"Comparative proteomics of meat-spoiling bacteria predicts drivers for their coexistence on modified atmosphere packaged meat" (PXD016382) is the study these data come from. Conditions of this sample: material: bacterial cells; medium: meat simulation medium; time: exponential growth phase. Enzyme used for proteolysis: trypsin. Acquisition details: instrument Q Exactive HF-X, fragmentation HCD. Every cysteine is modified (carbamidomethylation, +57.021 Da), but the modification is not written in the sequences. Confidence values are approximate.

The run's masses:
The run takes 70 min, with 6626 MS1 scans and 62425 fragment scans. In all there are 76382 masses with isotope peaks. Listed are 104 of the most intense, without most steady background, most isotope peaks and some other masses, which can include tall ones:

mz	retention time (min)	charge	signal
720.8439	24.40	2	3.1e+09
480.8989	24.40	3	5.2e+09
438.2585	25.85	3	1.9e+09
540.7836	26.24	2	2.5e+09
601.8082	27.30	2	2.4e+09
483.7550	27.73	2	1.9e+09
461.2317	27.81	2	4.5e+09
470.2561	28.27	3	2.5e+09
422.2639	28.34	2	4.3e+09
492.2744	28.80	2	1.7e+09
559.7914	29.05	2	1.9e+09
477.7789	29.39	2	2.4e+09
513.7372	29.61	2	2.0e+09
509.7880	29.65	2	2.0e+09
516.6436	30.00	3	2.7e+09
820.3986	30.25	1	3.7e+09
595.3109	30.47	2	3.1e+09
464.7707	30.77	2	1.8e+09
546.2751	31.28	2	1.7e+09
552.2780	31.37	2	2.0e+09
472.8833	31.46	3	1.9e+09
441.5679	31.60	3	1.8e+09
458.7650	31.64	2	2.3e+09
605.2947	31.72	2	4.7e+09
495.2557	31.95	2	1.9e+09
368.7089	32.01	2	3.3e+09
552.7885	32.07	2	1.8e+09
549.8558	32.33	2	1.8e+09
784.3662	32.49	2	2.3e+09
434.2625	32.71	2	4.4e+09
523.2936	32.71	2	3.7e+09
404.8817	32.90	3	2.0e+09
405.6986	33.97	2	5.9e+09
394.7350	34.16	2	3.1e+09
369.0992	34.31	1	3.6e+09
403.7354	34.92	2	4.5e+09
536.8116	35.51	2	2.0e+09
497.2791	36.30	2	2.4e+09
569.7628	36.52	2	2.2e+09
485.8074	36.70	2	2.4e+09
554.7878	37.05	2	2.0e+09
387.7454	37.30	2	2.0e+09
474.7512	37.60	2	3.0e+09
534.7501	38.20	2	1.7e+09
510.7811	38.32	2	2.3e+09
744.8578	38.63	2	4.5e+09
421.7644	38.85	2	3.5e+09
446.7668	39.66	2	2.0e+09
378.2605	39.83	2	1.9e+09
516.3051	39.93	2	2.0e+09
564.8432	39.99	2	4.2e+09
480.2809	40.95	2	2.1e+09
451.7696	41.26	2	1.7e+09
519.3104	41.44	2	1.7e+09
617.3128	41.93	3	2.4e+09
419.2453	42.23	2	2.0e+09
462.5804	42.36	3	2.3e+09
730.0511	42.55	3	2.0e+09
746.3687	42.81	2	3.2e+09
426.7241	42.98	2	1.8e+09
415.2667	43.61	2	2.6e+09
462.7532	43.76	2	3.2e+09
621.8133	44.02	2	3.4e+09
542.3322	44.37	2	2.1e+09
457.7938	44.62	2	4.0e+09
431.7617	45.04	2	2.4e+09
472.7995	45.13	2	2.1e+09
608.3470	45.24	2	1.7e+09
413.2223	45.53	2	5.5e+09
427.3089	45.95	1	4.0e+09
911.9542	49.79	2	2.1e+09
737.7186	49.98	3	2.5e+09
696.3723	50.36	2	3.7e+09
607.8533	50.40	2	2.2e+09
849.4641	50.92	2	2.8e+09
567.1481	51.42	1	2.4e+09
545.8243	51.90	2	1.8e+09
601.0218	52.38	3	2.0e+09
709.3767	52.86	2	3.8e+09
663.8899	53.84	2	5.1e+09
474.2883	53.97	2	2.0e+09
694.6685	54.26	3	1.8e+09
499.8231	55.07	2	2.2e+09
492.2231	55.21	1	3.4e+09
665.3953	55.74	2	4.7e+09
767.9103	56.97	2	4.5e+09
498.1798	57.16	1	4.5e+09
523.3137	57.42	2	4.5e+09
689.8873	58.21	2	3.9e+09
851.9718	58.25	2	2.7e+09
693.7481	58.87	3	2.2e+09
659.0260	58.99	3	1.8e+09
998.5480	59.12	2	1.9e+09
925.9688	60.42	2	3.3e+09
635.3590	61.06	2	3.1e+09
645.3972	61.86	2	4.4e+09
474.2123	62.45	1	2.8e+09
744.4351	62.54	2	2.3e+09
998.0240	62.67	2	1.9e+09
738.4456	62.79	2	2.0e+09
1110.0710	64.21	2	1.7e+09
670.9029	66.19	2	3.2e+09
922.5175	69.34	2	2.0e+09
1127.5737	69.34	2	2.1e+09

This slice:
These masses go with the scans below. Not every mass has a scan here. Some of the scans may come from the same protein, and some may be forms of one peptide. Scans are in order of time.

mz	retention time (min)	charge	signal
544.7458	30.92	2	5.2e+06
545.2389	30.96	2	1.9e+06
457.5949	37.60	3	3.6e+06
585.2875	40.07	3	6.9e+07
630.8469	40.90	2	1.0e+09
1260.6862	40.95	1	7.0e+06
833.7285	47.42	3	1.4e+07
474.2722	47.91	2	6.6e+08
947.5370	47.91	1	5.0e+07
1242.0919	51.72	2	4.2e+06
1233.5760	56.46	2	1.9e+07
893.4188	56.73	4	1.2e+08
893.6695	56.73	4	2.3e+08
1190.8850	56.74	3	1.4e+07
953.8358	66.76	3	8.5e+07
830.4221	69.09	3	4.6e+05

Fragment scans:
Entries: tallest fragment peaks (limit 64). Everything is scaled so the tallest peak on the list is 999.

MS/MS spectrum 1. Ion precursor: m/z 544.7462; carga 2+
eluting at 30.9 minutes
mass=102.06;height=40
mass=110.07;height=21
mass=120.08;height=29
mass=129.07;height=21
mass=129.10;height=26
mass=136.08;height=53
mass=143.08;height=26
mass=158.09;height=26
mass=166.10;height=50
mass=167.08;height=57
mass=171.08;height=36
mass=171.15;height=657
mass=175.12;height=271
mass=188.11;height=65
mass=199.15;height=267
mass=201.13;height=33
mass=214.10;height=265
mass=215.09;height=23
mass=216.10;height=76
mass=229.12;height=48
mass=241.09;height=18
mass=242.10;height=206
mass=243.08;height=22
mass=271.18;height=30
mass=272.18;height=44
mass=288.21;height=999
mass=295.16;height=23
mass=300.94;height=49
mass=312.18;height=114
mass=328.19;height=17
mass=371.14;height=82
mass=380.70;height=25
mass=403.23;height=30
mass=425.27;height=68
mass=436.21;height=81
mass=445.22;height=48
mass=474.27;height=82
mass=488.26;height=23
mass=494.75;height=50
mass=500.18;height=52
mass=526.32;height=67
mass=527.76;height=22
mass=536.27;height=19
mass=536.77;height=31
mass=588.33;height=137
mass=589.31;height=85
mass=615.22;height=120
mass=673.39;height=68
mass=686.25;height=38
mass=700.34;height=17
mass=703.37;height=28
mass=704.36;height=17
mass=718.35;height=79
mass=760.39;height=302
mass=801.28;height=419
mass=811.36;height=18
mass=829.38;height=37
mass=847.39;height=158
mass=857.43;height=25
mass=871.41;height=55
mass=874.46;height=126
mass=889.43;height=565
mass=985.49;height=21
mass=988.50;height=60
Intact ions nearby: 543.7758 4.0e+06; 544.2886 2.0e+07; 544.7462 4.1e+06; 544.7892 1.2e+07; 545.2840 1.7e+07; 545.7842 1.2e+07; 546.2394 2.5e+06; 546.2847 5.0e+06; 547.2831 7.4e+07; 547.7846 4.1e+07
Peak labels: y_1 at 175.12, y_2 at 288.21, y_3 at 403.23, y_4 at 474.27, y_5^2 at 295.16, y_6 at 718.35, y_7 at 829.38, b_3 at 371.14, b_4 at 500.18, b_5 at 615.22, b_6 at 686.25, b_7 at 801.28, y_1-NH3 at 158.09, y_2-NH3 at 271.18, y_6-H2O at 700.34, y_7-H2O at 811.36, b_2-H2O at 242.10, b_2-NH3 at 243.08, imm. E at 102.06
ID: QME(-18.01)EDADIR
Match confidence: moderate
Protein: Trigger factor (tig, A0AAW9JRS1), if the peptide is right

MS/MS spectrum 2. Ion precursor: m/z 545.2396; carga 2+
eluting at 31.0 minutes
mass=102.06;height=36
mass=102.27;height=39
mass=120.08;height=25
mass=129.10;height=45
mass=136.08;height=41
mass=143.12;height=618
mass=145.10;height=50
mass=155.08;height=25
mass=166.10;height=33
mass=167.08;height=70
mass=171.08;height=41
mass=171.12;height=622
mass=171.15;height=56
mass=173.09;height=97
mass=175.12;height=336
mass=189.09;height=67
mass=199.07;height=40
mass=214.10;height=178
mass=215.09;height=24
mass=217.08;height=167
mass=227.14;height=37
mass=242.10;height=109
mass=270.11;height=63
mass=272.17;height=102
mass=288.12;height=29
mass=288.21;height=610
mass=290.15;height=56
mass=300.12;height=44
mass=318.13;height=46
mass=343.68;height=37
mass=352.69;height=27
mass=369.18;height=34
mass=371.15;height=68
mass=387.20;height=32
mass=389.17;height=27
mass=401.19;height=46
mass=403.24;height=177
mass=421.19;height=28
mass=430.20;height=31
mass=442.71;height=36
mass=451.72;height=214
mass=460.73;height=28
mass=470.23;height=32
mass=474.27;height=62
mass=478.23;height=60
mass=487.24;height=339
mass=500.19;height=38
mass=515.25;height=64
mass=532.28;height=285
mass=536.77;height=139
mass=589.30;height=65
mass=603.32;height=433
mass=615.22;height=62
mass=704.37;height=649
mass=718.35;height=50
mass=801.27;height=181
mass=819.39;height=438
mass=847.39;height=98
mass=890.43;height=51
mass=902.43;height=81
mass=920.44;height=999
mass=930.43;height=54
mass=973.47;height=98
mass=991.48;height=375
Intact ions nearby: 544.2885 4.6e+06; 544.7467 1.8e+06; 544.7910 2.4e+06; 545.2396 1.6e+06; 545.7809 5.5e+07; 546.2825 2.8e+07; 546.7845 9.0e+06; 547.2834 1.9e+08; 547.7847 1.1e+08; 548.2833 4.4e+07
Peak labels: y_1 at 175.12, y_2 at 288.21, y_3 at 403.24, y_4 at 474.27, y_5 at 589.30, y_6 at 718.35, y_7 at 847.39, a_2 at 215.09, imm. E at 102.06
ID: (-17.03)-QMEEDADIR
Match confidence: very strong
Protein: Trigger factor (tig, A0AAW9JRS1)

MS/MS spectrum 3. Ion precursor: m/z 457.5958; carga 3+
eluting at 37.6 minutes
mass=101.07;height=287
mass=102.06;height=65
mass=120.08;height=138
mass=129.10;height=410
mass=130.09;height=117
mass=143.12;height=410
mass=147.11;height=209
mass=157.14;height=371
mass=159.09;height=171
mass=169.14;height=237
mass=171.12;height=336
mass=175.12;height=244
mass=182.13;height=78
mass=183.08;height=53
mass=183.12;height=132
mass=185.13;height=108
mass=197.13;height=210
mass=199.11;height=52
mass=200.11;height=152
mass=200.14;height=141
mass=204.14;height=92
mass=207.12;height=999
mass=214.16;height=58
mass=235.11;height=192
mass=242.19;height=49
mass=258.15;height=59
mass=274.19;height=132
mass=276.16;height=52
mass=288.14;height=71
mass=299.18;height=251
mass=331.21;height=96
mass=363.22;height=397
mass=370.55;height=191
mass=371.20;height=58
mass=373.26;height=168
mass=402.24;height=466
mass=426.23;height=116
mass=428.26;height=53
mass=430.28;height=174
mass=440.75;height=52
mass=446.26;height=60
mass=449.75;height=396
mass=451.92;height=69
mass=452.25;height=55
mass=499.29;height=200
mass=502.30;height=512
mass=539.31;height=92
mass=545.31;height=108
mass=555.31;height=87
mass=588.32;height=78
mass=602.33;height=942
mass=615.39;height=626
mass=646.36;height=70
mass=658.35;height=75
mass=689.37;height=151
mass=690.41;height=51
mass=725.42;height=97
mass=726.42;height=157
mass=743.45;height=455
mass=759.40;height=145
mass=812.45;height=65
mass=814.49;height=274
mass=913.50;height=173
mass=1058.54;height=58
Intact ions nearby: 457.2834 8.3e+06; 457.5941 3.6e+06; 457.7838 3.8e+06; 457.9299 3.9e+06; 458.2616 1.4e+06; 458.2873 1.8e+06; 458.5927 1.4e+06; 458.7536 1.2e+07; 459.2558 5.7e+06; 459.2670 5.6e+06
Peak labels: y_1 at 147.11, y_2 at 276.16, y_4 at 446.26, y_6 at 658.35, y_7 at 759.40, y_10 at 1058.54, b_2 at 200.14, b_4 at 428.26, b_5 at 499.29, y_1-H2O at 129.10, y_1-NH3 at 130.09, y_2-H2O at 258.15, y_7-H2O^2 at 371.20, b_2-H2O at 182.13, b_2-NH3 at 183.12, b_11-H2O^2 at 539.31, parent-NH3^3 at 451.92, imm. E at 102.06
ID: KAIDAITET(-18.01)AVEK
Match confidence: very weak
Runners-up: KAIDAIT(-18.01)ETAVEK (very weak); KAIDAITE(-18.01)TAVEK (very weak)
Protein: Trigger factor (tig, A0AAW9JRS1), if the peptide is right

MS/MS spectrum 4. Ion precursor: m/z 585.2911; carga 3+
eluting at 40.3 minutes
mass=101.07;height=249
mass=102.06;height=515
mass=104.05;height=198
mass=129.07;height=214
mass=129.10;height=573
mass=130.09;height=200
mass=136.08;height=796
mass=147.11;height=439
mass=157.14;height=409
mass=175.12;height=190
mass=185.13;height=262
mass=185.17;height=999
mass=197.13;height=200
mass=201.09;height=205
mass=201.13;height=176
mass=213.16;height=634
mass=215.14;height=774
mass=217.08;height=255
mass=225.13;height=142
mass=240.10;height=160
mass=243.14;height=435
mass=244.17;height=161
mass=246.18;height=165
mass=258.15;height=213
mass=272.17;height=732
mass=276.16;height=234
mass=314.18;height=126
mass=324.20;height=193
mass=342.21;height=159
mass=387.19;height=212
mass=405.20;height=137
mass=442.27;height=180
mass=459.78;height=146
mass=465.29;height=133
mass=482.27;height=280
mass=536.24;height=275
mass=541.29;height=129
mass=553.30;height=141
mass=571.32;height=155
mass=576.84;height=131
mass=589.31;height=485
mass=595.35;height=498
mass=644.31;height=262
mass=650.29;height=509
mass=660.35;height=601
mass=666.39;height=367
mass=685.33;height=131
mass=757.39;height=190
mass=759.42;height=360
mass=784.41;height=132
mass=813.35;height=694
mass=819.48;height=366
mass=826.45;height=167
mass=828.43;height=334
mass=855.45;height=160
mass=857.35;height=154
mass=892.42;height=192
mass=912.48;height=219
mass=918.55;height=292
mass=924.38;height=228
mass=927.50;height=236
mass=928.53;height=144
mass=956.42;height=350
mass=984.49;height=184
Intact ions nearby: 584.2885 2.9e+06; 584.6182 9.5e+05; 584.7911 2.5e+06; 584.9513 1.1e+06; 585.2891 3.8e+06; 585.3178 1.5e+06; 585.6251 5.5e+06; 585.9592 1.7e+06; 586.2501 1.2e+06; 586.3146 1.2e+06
Peak labels: y_1 at 147.11, y_2 at 276.16, y_3 at 405.20, y_4 at 536.24, y_5 at 650.29, y_6 at 813.35, b_2 at 243.14, y_1-H2O at 129.10, y_1-NH3 at 130.09, y_2-H2O at 258.15, y_3-H2O at 387.19, y_7-NH3 at 924.38, b_2-H2O at 225.13, b_4-H2O at 482.27, b_5-H2O at 595.35, b_6-H2O at 666.39, a_1 at 102.06, a_2 at 215.14, int. ELA at 314.18, int. KELA at 442.27, imm. Q at 101.07, imm. M at 104.05, imm. Y at 136.08
ID: EIKELAEQYNMEEK
Match confidence: very strong
Protein: Trigger factor (tig, A0AAW9JRS1)
Probably co-isolated: ELVAIEQDPR [z=2] - y_1 at 175.12, y_2 at 272.17, b_3 at 342.21, y_5 at 644.31, y_6 at 757.39, y_7 at 828.43, y_8 at 927.50

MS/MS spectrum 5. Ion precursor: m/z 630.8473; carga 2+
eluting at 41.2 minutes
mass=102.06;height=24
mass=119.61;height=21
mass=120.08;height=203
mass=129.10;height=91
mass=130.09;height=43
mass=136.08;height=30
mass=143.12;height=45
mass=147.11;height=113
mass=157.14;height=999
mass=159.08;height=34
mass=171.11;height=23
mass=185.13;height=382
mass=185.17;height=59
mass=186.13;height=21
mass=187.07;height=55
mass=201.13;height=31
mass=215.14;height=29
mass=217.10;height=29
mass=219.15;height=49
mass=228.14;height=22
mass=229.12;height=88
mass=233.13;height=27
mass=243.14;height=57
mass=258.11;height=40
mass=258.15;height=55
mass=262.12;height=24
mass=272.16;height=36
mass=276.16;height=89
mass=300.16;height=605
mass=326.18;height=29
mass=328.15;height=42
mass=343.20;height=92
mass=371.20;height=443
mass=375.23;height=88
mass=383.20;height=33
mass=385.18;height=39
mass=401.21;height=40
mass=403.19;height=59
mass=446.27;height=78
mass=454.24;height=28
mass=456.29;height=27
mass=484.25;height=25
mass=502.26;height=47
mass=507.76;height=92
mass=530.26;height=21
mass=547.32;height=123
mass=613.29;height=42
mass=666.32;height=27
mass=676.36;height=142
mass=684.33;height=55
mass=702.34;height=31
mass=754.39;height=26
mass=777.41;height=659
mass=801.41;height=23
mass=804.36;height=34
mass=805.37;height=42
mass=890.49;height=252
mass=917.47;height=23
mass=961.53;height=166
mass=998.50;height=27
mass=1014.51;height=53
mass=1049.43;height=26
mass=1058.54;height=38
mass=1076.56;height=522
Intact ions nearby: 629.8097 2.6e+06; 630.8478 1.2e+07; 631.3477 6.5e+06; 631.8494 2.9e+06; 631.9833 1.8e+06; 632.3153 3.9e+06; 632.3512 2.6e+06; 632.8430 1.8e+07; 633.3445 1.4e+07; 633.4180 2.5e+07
Peak labels: y_1 at 147.11, y_2 at 276.16, y_3 at 375.23, y_4 at 446.27, y_5 at 547.32, y_6 at 676.36, y_7 at 777.41, y_8 at 890.49, y_9 at 961.53, y_10 at 1076.56, b_2 at 185.13, b_3 at 300.16, b_4 at 371.20, y_1-H2O at 129.10, y_1-NH3 at 130.09, y_2-H2O at 258.15, y_10-H2O at 1058.54, a_2 at 157.14, a_3 at 272.16, a_4 at 343.20, int. AV-CO at 143.12, int. DA-CO at 159.08, int. AV at 171.11, int. DA at 187.07, int. ID-CO at 201.13, int. IT at 215.14, int. ID at 229.12, int. DAIT at 401.21, int. TETA at 403.19, imm. E at 102.06
ID: AIDAITETAVEK
Match confidence: very strong
Protein: Trigger factor (tig, A0AAW9JRS1)

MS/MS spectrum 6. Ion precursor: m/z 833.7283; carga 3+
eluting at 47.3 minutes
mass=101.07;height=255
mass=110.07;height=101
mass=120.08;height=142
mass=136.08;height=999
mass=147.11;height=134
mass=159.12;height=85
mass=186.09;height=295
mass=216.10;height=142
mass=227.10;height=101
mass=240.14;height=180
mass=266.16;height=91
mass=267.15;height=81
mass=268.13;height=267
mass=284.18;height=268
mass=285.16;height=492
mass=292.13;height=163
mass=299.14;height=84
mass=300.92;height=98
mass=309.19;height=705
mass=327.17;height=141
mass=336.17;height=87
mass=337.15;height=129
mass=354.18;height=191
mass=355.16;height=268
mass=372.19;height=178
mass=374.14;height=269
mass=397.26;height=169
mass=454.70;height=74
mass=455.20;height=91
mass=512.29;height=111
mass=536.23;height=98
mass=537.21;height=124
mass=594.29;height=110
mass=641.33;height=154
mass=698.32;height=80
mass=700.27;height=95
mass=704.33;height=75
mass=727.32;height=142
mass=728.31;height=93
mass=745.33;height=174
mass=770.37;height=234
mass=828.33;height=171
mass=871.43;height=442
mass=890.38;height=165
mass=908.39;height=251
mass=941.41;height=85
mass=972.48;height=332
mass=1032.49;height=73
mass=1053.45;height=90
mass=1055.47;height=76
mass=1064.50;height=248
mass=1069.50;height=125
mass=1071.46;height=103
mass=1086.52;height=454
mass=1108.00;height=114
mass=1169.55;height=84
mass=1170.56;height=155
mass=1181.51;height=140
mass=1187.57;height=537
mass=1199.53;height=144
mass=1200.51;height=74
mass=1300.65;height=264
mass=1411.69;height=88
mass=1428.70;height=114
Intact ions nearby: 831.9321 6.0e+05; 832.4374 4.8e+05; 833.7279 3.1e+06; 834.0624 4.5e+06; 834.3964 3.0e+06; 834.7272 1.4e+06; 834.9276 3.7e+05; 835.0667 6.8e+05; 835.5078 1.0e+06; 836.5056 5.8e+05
Peak labels: y_1 at 147.11, y_2 at 284.18, y_3 at 397.26, y_4 at 512.29, y_5 at 641.33, y_6 at 770.37, y_7 at 871.43, y_8 at 972.48, y_9 at 1086.52, y_10 at 1187.57, y_10^2 at 594.29, y_11 at 1300.65, y_12 at 1428.70, y_17^2 at 1064.50, y_18^2 at 1108.00, b_2 at 186.09, b_3 at 285.16, b_4 at 372.19, b_7 at 745.33, b_8 at 908.39, b_9 at 1071.46, b_10 at 1199.53, y_2-H2O at 266.16, y_9-NH3 at 1069.50, y_10-H2O at 1169.55, y_12-NH3 at 1411.69, y_17-CH4SO^2 at 1032.49, b_3-H2O at 267.15, b_3-NH3 at 268.13, b_4-H2O at 354.18, b_4-NH3 at 355.16, b_7-H2O at 727.32, b_8-H2O at 890.38, b_9-H2O at 1053.45, b_10-H2O at 1181.51, a_1 at 101.07, int. TN at 216.10, int. PE at 227.10, int. YQ at 292.13, int. PEM(+15.99) at 374.14, int. YYQ at 455.20, int. PEM(+15.99)Y at 537.21, int. PEM(+15.99)YY at 700.27, imm. H at 110.07, imm. Y at 136.08
ID: QGVSPEM(+15.99)YYQLTNTTEEDLHK
Match confidence: very strong
Protein: Trigger factor (tig, A0AAW9JRS1)

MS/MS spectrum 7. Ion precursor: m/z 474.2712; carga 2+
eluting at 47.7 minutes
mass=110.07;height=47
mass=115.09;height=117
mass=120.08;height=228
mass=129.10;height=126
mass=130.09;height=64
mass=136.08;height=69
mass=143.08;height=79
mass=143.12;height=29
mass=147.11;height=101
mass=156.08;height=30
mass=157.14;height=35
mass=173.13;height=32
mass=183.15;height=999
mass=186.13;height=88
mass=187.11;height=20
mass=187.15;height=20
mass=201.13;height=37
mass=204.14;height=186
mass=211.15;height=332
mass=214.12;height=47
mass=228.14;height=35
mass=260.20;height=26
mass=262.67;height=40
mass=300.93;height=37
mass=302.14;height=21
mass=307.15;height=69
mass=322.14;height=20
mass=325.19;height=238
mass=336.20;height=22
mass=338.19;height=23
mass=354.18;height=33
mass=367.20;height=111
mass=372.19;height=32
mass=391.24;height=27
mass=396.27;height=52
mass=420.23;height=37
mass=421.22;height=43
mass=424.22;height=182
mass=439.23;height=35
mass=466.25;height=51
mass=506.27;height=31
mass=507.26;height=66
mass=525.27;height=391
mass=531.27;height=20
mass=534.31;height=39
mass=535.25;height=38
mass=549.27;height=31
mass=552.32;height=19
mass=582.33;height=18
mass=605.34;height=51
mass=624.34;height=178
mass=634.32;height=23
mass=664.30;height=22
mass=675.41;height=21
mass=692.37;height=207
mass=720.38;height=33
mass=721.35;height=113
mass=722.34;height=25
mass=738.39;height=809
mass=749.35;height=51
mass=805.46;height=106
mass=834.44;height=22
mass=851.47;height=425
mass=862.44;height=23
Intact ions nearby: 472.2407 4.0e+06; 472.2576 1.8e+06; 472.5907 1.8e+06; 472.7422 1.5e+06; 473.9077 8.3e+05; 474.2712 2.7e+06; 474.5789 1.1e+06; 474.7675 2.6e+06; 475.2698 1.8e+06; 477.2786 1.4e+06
Peak labels: y_1 at 147.11, y_2 at 260.20, y_3 at 391.24, y_5 at 605.34, y_6 at 692.37, y_7 at 805.46, b_2 at 143.08, y_1-H2O at 129.10, y_1-NH3 at 130.09, b_4-H2O at 325.19, a_2 at 115.09
ID: AALSVDMLK
Match confidence: very strong
Protein: Trigger factor (tig, A0AAW9JRS1)

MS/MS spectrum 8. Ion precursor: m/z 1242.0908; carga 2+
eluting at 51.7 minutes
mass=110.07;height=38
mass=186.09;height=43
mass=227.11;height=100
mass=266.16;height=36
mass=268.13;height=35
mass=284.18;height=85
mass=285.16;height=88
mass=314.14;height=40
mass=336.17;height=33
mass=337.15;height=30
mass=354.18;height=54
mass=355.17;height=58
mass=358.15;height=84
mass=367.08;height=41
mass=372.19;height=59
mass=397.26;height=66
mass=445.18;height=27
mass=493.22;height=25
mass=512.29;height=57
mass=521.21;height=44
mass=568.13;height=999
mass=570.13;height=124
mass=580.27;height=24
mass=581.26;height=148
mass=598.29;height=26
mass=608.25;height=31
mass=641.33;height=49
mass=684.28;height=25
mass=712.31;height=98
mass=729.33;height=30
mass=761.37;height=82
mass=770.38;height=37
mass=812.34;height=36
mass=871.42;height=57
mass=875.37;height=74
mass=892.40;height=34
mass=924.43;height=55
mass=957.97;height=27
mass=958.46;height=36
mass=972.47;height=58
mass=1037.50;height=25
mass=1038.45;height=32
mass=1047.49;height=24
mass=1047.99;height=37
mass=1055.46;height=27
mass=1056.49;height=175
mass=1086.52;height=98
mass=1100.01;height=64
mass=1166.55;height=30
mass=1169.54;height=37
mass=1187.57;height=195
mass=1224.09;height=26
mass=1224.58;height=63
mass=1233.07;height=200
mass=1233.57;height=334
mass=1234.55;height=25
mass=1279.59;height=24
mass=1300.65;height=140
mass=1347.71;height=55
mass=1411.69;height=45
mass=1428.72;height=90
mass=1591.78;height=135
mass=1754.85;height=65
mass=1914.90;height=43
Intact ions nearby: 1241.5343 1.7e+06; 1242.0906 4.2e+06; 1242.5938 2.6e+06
Relative to scan 6, the neutral mass is about 16.00 Da lighter. The peaks in common include that scan's y_5, y_6, y_7, y_8, y_9, y_10, y_11 and y_12. Shifted by that mass, divided by the ion's charge: that scan's b_7 to 729.33, b_8 to 892.40, b_9 to 1055.46, y_17^2 to 1056.49, y_18^2 to 1100.01.
Peak labels: y_2 at 284.18, y_3 at 397.26, y_4 at 512.29, y_5 at 641.33, y_6 at 770.38, y_7 at 871.42, y_8 at 972.47, y_9 at 1086.52, y_10 at 1187.57, y_11 at 1300.65, y_12 at 1428.72, y_13 at 1591.78, y_14 at 1754.85, y_17^2 at 1056.49, y_18^2 at 1100.01, b_2 at 186.09, b_3 at 285.16, b_4 at 372.19, b_6 at 598.29, b_7 at 729.33, b_8 at 892.40, b_9 at 1055.46, y_2-H2O at 266.16, y_12-NH3 at 1411.69, y_17-H2O^2 at 1047.49, y_17-NH3^2 at 1047.99, b_3-NH3 at 268.13, b_4-H2O at 354.18, b_4-NH3 at 355.17, b_6-NH3 at 581.26, b_7-NH3 at 712.31, b_8-NH3 at 875.37, b_11-NH3 at 1279.59, parent-NH3^2 at 1233.57, int. PE at 227.11, int. SPE at 314.14, int. PEM at 358.15, int. SPEM at 445.18, int. PEMY at 521.21, int. PEMYYQ at 812.34, imm. H at 110.07
ID: QGVSPEMYYQLTNTTEEDLHK
Match confidence: very strong
Protein: Trigger factor (tig, A0AAW9JRS1)

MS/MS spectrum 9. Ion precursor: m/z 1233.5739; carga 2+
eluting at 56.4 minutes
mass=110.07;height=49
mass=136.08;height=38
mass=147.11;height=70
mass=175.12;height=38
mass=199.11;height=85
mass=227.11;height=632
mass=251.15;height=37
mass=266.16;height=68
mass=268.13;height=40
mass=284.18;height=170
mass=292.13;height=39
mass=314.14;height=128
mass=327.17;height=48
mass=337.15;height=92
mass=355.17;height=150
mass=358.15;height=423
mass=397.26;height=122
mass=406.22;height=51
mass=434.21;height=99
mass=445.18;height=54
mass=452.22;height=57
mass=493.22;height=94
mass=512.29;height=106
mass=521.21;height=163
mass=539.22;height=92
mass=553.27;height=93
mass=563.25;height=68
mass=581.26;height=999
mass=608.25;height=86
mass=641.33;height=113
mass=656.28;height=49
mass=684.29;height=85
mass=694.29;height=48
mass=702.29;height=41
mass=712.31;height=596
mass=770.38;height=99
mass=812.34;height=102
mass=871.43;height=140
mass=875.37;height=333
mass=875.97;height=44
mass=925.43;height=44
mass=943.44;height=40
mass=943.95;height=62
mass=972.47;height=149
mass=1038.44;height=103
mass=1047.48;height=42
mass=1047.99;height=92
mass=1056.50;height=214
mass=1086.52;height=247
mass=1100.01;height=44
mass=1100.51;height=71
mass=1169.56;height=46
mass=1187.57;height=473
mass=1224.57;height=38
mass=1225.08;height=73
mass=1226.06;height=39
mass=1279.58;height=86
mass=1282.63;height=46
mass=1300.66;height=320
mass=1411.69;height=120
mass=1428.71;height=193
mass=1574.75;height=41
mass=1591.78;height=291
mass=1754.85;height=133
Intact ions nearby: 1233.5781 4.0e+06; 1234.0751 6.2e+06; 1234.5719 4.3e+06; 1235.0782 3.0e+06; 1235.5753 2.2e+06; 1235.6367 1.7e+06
Against scan 8, the neutral mass is about 17.03 Da lighter. Shared peaks include scan 8's y_9, y_10, y_11, y_12, y_13, y_14, y_17^2 and y_18^2. Moved by the same mass: that scan's b_4 to 355.17, b_6 to 581.26, b_7 to 712.31, b_8 to 875.37, b_9 to 1038.44.
Peak labels: y_1 at 147.11, y_2 at 284.18, y_3 at 397.26, y_4 at 512.29, y_5 at 641.33, y_6 at 770.38, y_7 at 871.43, y_8 at 972.47, y_9 at 1086.52, y_10 at 1187.57, y_11 at 1300.66, y_12 at 1428.71, y_13 at 1591.78, y_14 at 1754.85, y_15^2 at 943.44, y_17^2 at 1056.50, y_18^2 at 1100.01, b_3 at 268.13, b_4 at 355.17, b_5 at 452.22, b_6 at 581.26, b_7 at 712.31, b_8 at 875.37, b_9 at 1038.44, b_11 at 1279.58, y_2-H2O at 266.16, y_10-H2O at 1169.56, y_12-NH3 at 1411.69, y_13-NH3 at 1574.75, y_17-H2O^2 at 1047.48, y_17-NH3^2 at 1047.99, b_4-H2O at 337.15, b_5-H2O at 434.21, b_6-H2O at 563.25, b_7-H2O at 694.29, a_4 at 327.17, a_6 at 553.27, parent-H2O^2 at 1224.57, int. PE-CO at 199.11, int. PE at 227.11, int. LH at 251.15, int. YQ at 292.13, int. SPE at 314.14, int. PEM at 358.15, int. SPEM at 445.18, int. PEMY at 521.21, int. PEMYYQ at 812.34, imm. H at 110.07, imm. Y at 136.08, y_15^2 13C at 943.95, y_18^2 13C at 1100.51, parent-H2O^2 13C at 1225.08
ID: (-17.03)-QGVSPEMYYQLTNTTEEDLHK
Match confidence: very strong
Protein: Trigger factor (tig, A0AAW9JRS1)

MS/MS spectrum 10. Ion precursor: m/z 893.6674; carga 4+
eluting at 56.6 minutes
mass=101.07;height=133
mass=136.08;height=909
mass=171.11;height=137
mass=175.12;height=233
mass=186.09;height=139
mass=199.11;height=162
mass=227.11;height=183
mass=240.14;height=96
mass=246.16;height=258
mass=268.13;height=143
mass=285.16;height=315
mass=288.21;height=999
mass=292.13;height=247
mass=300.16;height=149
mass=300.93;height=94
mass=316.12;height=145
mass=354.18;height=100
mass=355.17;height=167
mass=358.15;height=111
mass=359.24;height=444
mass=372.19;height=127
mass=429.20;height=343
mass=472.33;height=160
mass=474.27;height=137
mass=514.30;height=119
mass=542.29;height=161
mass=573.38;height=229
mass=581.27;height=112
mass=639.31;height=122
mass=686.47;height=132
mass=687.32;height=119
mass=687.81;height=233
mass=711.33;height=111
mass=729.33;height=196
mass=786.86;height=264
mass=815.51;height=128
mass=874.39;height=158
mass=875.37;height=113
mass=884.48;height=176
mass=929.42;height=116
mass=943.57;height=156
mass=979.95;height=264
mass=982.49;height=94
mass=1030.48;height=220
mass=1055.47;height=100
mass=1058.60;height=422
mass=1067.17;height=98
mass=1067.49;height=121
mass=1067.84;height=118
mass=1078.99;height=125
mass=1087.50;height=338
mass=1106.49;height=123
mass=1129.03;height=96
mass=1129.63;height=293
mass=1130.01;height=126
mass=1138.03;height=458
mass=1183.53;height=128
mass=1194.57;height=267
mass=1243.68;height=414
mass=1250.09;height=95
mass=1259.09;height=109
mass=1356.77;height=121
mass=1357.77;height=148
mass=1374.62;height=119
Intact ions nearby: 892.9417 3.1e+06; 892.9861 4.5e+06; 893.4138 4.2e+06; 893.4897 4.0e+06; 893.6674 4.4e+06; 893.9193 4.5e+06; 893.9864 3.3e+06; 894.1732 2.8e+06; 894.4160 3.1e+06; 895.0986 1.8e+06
Peak labels: y_1 at 175.12, y_2 at 288.21, y_4 at 474.27, y_9 at 1106.49, y_15^2 at 929.42, y_16^2 at 979.95, y_17^2 at 1030.48, y_17^3 at 687.32, y_18^2 at 1087.50, y_19^2 at 1138.03, y_20^2 at 1194.57, b_2 at 186.09, b_3 at 285.16, b_4 at 372.19, b_7 at 729.33, b_9 at 1055.47, b_10 at 1183.53, y_18-NH3^2 at 1078.99, y_19-H2O^2 at 1129.03, y_21-NH3^2 at 1250.09, b_3-NH3 at 268.13, b_4-H2O at 354.18, b_4-NH3 at 355.17, b_6-NH3 at 581.27, b_8-H2O at 874.39, b_8-NH3 at 875.37, a_1 at 101.07, int. PE-CO at 199.11, int. PE at 227.11, int. YQ at 292.13, int. ADI at 300.16, int. EDA at 316.12, int. PEM at 358.15, imm. Y at 136.08
ID: QGVSPEMYYQLTNTTEEDLHKQMEEDADIR picked at isotope +1
Match confidence: strong
Runners-up: QGVSPEMYYQ(+0.98)LTNTTEEDLHKQMEEDADIR (very weak)
Protein: Trigger factor (tig, A0AAW9JRS1)

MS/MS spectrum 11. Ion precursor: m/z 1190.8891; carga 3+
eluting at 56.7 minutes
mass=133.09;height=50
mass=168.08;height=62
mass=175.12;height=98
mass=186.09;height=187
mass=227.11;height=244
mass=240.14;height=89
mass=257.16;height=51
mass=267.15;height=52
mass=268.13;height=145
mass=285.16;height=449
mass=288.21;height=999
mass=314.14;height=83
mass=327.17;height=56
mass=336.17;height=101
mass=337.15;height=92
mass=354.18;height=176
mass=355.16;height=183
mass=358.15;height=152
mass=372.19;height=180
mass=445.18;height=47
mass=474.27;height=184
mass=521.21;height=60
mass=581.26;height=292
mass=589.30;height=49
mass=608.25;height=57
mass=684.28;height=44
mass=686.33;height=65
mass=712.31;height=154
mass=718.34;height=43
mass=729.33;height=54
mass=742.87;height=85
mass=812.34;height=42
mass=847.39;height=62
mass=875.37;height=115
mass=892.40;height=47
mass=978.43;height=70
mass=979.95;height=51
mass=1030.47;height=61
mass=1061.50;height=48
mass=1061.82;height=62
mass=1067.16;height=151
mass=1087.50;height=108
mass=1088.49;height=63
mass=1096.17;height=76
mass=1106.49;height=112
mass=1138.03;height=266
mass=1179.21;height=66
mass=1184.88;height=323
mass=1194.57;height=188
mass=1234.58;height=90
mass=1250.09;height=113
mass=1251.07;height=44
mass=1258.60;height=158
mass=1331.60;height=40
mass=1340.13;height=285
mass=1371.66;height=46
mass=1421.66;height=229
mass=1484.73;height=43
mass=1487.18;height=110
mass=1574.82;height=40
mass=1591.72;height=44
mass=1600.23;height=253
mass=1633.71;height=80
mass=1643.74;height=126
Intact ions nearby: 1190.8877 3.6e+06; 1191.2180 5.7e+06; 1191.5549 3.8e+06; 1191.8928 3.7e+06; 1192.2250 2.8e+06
Against scan 8, the neutral mass is about 1087.48 Da heavier. Shared peaks include that scan's b_2, b_3, b_4, b_7 and b_8. Shifted by that mass, divided by the ion's charge: scan 8's y_2 to 1371.66 (y_11 here), y_3 to 1484.73 (y_12 here), y_17^2 to 1600.23 (y_26^2 here), y_18^2 to 1643.74 (y_27^2 here).
Peak labels: y_1 at 175.12, y_2 at 288.21, y_4 at 474.27, y_5 at 589.30, y_6 at 718.34, y_7 at 847.39, y_8 at 978.43, y_9 at 1106.49, y_10 at 1234.58, y_11 at 1371.66, y_11^2 at 686.33, y_12 at 1484.73, y_12^2 at 742.87, y_16^2 at 979.95, y_17^2 at 1030.47, y_18^2 at 1087.50, y_19^2 at 1138.03, y_20^2 at 1194.57, y_21^2 at 1258.60, y_22^2 at 1340.13, y_23^2 at 1421.66, y_24^2 at 1487.18, y_26^2 at 1600.23, y_27^2 at 1643.74, y_27^3 at 1096.17, b_2 at 186.09, b_3 at 285.16, b_4 at 372.19, b_7 at 729.33, b_8 at 892.40, y_9-H2O at 1088.49, y_21-NH3^2 at 1250.09, y_22-NH3^2 at 1331.60, y_26-NH3^2 at 1591.72, b_2-H2O at 168.08, b_3-H2O at 267.15, b_3-NH3 at 268.13, b_4-H2O at 354.18, b_4-NH3 at 355.16, b_6-NH3 at 581.26, b_7-NH3 at 712.31, b_8-NH3 at 875.37, b_28-NH3^2 at 1633.71, a_3 at 257.16, parent-H2O^3 at 1184.88, int. PE at 227.11, int. SPE at 314.14, int. PEM at 358.15, int. SPEM at 445.18, int. PEMY at 521.21, int. PEMYYQ at 812.34
ID: QGVSPEMYYQLTNTTEEDLHKQMEEDADIR
Match confidence: very strong
Protein: Trigger factor (tig, A0AAW9JRS1)

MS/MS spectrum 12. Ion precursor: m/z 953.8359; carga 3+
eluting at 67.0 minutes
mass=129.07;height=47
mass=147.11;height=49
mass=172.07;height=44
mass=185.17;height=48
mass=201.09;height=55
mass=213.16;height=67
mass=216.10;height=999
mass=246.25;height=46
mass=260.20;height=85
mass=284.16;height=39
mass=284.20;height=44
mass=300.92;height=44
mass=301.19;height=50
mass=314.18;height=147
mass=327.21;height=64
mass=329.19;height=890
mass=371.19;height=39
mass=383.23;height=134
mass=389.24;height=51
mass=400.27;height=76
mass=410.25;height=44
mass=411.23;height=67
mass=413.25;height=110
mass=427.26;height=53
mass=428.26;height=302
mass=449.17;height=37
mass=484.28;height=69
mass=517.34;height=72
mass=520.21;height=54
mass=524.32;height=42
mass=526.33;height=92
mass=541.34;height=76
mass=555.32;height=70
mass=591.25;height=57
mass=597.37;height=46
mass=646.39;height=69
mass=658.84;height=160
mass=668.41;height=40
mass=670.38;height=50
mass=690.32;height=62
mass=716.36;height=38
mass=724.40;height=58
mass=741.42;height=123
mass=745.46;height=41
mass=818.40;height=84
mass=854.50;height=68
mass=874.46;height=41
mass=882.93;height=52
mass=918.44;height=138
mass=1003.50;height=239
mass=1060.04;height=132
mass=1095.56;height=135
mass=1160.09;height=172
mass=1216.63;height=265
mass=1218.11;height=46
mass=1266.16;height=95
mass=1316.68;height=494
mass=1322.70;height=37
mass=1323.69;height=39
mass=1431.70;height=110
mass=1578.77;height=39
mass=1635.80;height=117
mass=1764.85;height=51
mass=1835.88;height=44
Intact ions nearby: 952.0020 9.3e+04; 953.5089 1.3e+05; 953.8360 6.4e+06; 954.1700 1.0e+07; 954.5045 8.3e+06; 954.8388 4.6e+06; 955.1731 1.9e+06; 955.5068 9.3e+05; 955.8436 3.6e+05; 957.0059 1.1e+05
Peak labels: y_1 at 147.11, y_2 at 260.20, y_3 at 389.24, y_4 at 517.34, y_5 at 646.39, y_6 at 745.46, y_11 at 1316.68, y_11^2 at 658.84, y_12 at 1431.70, y_12^2 at 716.36, y_13 at 1578.77, y_14 at 1635.80, y_14^2 at 818.40, y_15 at 1764.85, y_15^2 at 882.93, y_16 at 1835.88, y_16^2 at 918.44, y_18^2 at 1003.50, y_19^2 at 1060.04, y_20^2 at 1095.56, y_21^2 at 1160.09, y_22^2 at 1216.63, y_23^2 at 1266.16, y_24^2 at 1322.70, b_2 at 216.10, b_3 at 329.19, b_4 at 428.26, b_5 at 541.34, b_6 at 670.38, b_7 at 741.42, b_8 at 854.50, b_4-H2O at 410.25, b_4-NH3 at 411.23, b_5-NH3 at 524.32, b_7-NH3 at 724.40, a_3 at 301.19, int. LV-CO at 185.17, int. EA at 201.09, int. LV at 213.16, int. AIV at 284.20, int. LEA at 314.18, int. NLV at 327.21, int. VLEA at 413.25, int. LEAI at 427.26, int. EGFD at 449.17
ID: TNLVLEAIVAAEGFDPSEEEVEKEIK
Match confidence: very strong
Protein: Trigger factor (tig, A0AAW9JRS1)

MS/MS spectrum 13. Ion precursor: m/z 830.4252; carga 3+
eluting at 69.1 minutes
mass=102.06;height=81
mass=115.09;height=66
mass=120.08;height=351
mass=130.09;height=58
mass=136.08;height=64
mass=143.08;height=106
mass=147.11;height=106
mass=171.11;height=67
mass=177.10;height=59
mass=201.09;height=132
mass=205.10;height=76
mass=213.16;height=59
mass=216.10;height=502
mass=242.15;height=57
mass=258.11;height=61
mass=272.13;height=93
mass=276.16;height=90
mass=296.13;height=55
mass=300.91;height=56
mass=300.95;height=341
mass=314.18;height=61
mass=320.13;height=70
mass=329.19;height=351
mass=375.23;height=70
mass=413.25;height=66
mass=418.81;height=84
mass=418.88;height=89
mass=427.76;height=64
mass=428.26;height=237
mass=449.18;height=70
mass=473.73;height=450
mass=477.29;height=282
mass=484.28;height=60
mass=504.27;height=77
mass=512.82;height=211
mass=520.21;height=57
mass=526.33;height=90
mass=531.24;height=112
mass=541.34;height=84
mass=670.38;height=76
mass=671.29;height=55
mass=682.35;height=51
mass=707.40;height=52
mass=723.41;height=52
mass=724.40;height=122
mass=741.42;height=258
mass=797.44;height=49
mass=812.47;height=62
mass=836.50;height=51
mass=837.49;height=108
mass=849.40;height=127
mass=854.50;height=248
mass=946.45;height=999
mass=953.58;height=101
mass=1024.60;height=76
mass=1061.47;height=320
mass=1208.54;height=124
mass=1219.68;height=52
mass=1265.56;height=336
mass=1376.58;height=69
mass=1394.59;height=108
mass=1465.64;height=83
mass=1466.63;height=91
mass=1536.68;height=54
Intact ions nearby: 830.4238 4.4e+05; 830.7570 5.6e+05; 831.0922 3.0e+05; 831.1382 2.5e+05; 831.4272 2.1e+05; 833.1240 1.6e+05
Against scan 12, the neutral mass is about 370.23 Da lighter. The peaks in common include that scan's b_2, b_3, b_4, b_5, b_6, b_7, b_8 and y_1. Shifted by that mass, divided by the ion's charge: scan 12's y_5 to 276.16 (y_2 here), y_6 to 375.23 (y_3 here), y_11 to 946.45 (y_8 here), y_11^2 to 473.73 (y_8^2 here), y_12 to 1061.47 (y_9 here).
Peak labels: y_1 at 147.11, y_2 at 276.16, y_3 at 375.23, y_4 at 504.27, y_7 at 849.40, y_8 at 946.45, y_8^2 at 473.73, y_9 at 1061.47, y_9^2 at 531.24, y_10 at 1208.54, y_11 at 1265.56, y_13 at 1465.64, y_14 at 1536.68, b_2 at 216.10, b_3 at 329.19, b_4 at 428.26, b_5 at 541.34, b_6 at 670.38, b_7 at 741.42, b_8 at 854.50, b_9 at 953.58, b_10 at 1024.60, y_1-NH3 at 130.09, y_12-H2O at 1376.58, b_7-H2O at 723.41, b_7-NH3 at 724.40, b_8-H2O at 836.50, int. AA-CO at 115.09, int. AA at 143.08, int. VA at 171.11, int. GF-CO at 177.10, int. EA at 201.09, int. GF at 205.10, int. LV at 213.16, int. VAA at 242.15, int. AEG at 258.11, int. AAE at 272.13, int. LEA at 314.18, int. GFD at 320.13, imm. E at 102.06, imm. F at 120.08
ID: TNLVLEAIVAAEGFDPSEEEVEK
Match confidence: very strong
Protein: Trigger factor (tig, A0AAW9JRS1)

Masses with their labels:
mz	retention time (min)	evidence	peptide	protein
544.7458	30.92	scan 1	QME(-18.01)EDADIR (uncertain)	tig, if the peptide is right
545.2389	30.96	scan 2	(-17.03)-QMEEDADIR	tig
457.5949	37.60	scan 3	KAIDAITET(-18.01)AVEK (only a guess)	tig, if the peptide is right
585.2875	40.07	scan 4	EIKELAEQYNMEEK	tig
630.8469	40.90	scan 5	AIDAITETAVEK	tig
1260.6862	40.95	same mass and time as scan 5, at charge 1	AIDAITETAVEK	tig
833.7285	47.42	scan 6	QGVSPEM(+15.99)YYQLTNTTEEDLHK	tig
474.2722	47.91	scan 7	AALSVDMLK	tig
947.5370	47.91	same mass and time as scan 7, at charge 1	AALSVDMLK	tig
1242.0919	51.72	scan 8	QGVSPEMYYQLTNTTEEDLHK	tig
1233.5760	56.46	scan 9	(-17.03)-QGVSPEMYYQLTNTTEEDLHK	tig
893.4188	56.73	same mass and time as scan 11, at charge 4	QGVSPEMYYQLTNTTEEDLHKQMEEDADIR	tig
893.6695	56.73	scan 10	QGVSPEMYYQLTNTTEEDLHKQMEEDADIR picked at isotope +1	tig
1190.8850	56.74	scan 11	QGVSPEMYYQLTNTTEEDLHKQMEEDADIR	tig
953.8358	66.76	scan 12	TNLVLEAIVAAEGFDPSEEEVEKEIK	tig
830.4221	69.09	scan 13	TNLVLEAIVAAEGFDPSEEEVEK	tig

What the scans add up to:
- Scans 2, 4, 5, 6, 7, 8, 9, 10, 11, 12 and 13: 8 peptides of Trigger factor (tig, A0AAW9JRS1). These scans cover residues 327-356, 359-395, 399-407 and 415-426 of its 426 residues. Scans 1 and 3 may belong here too.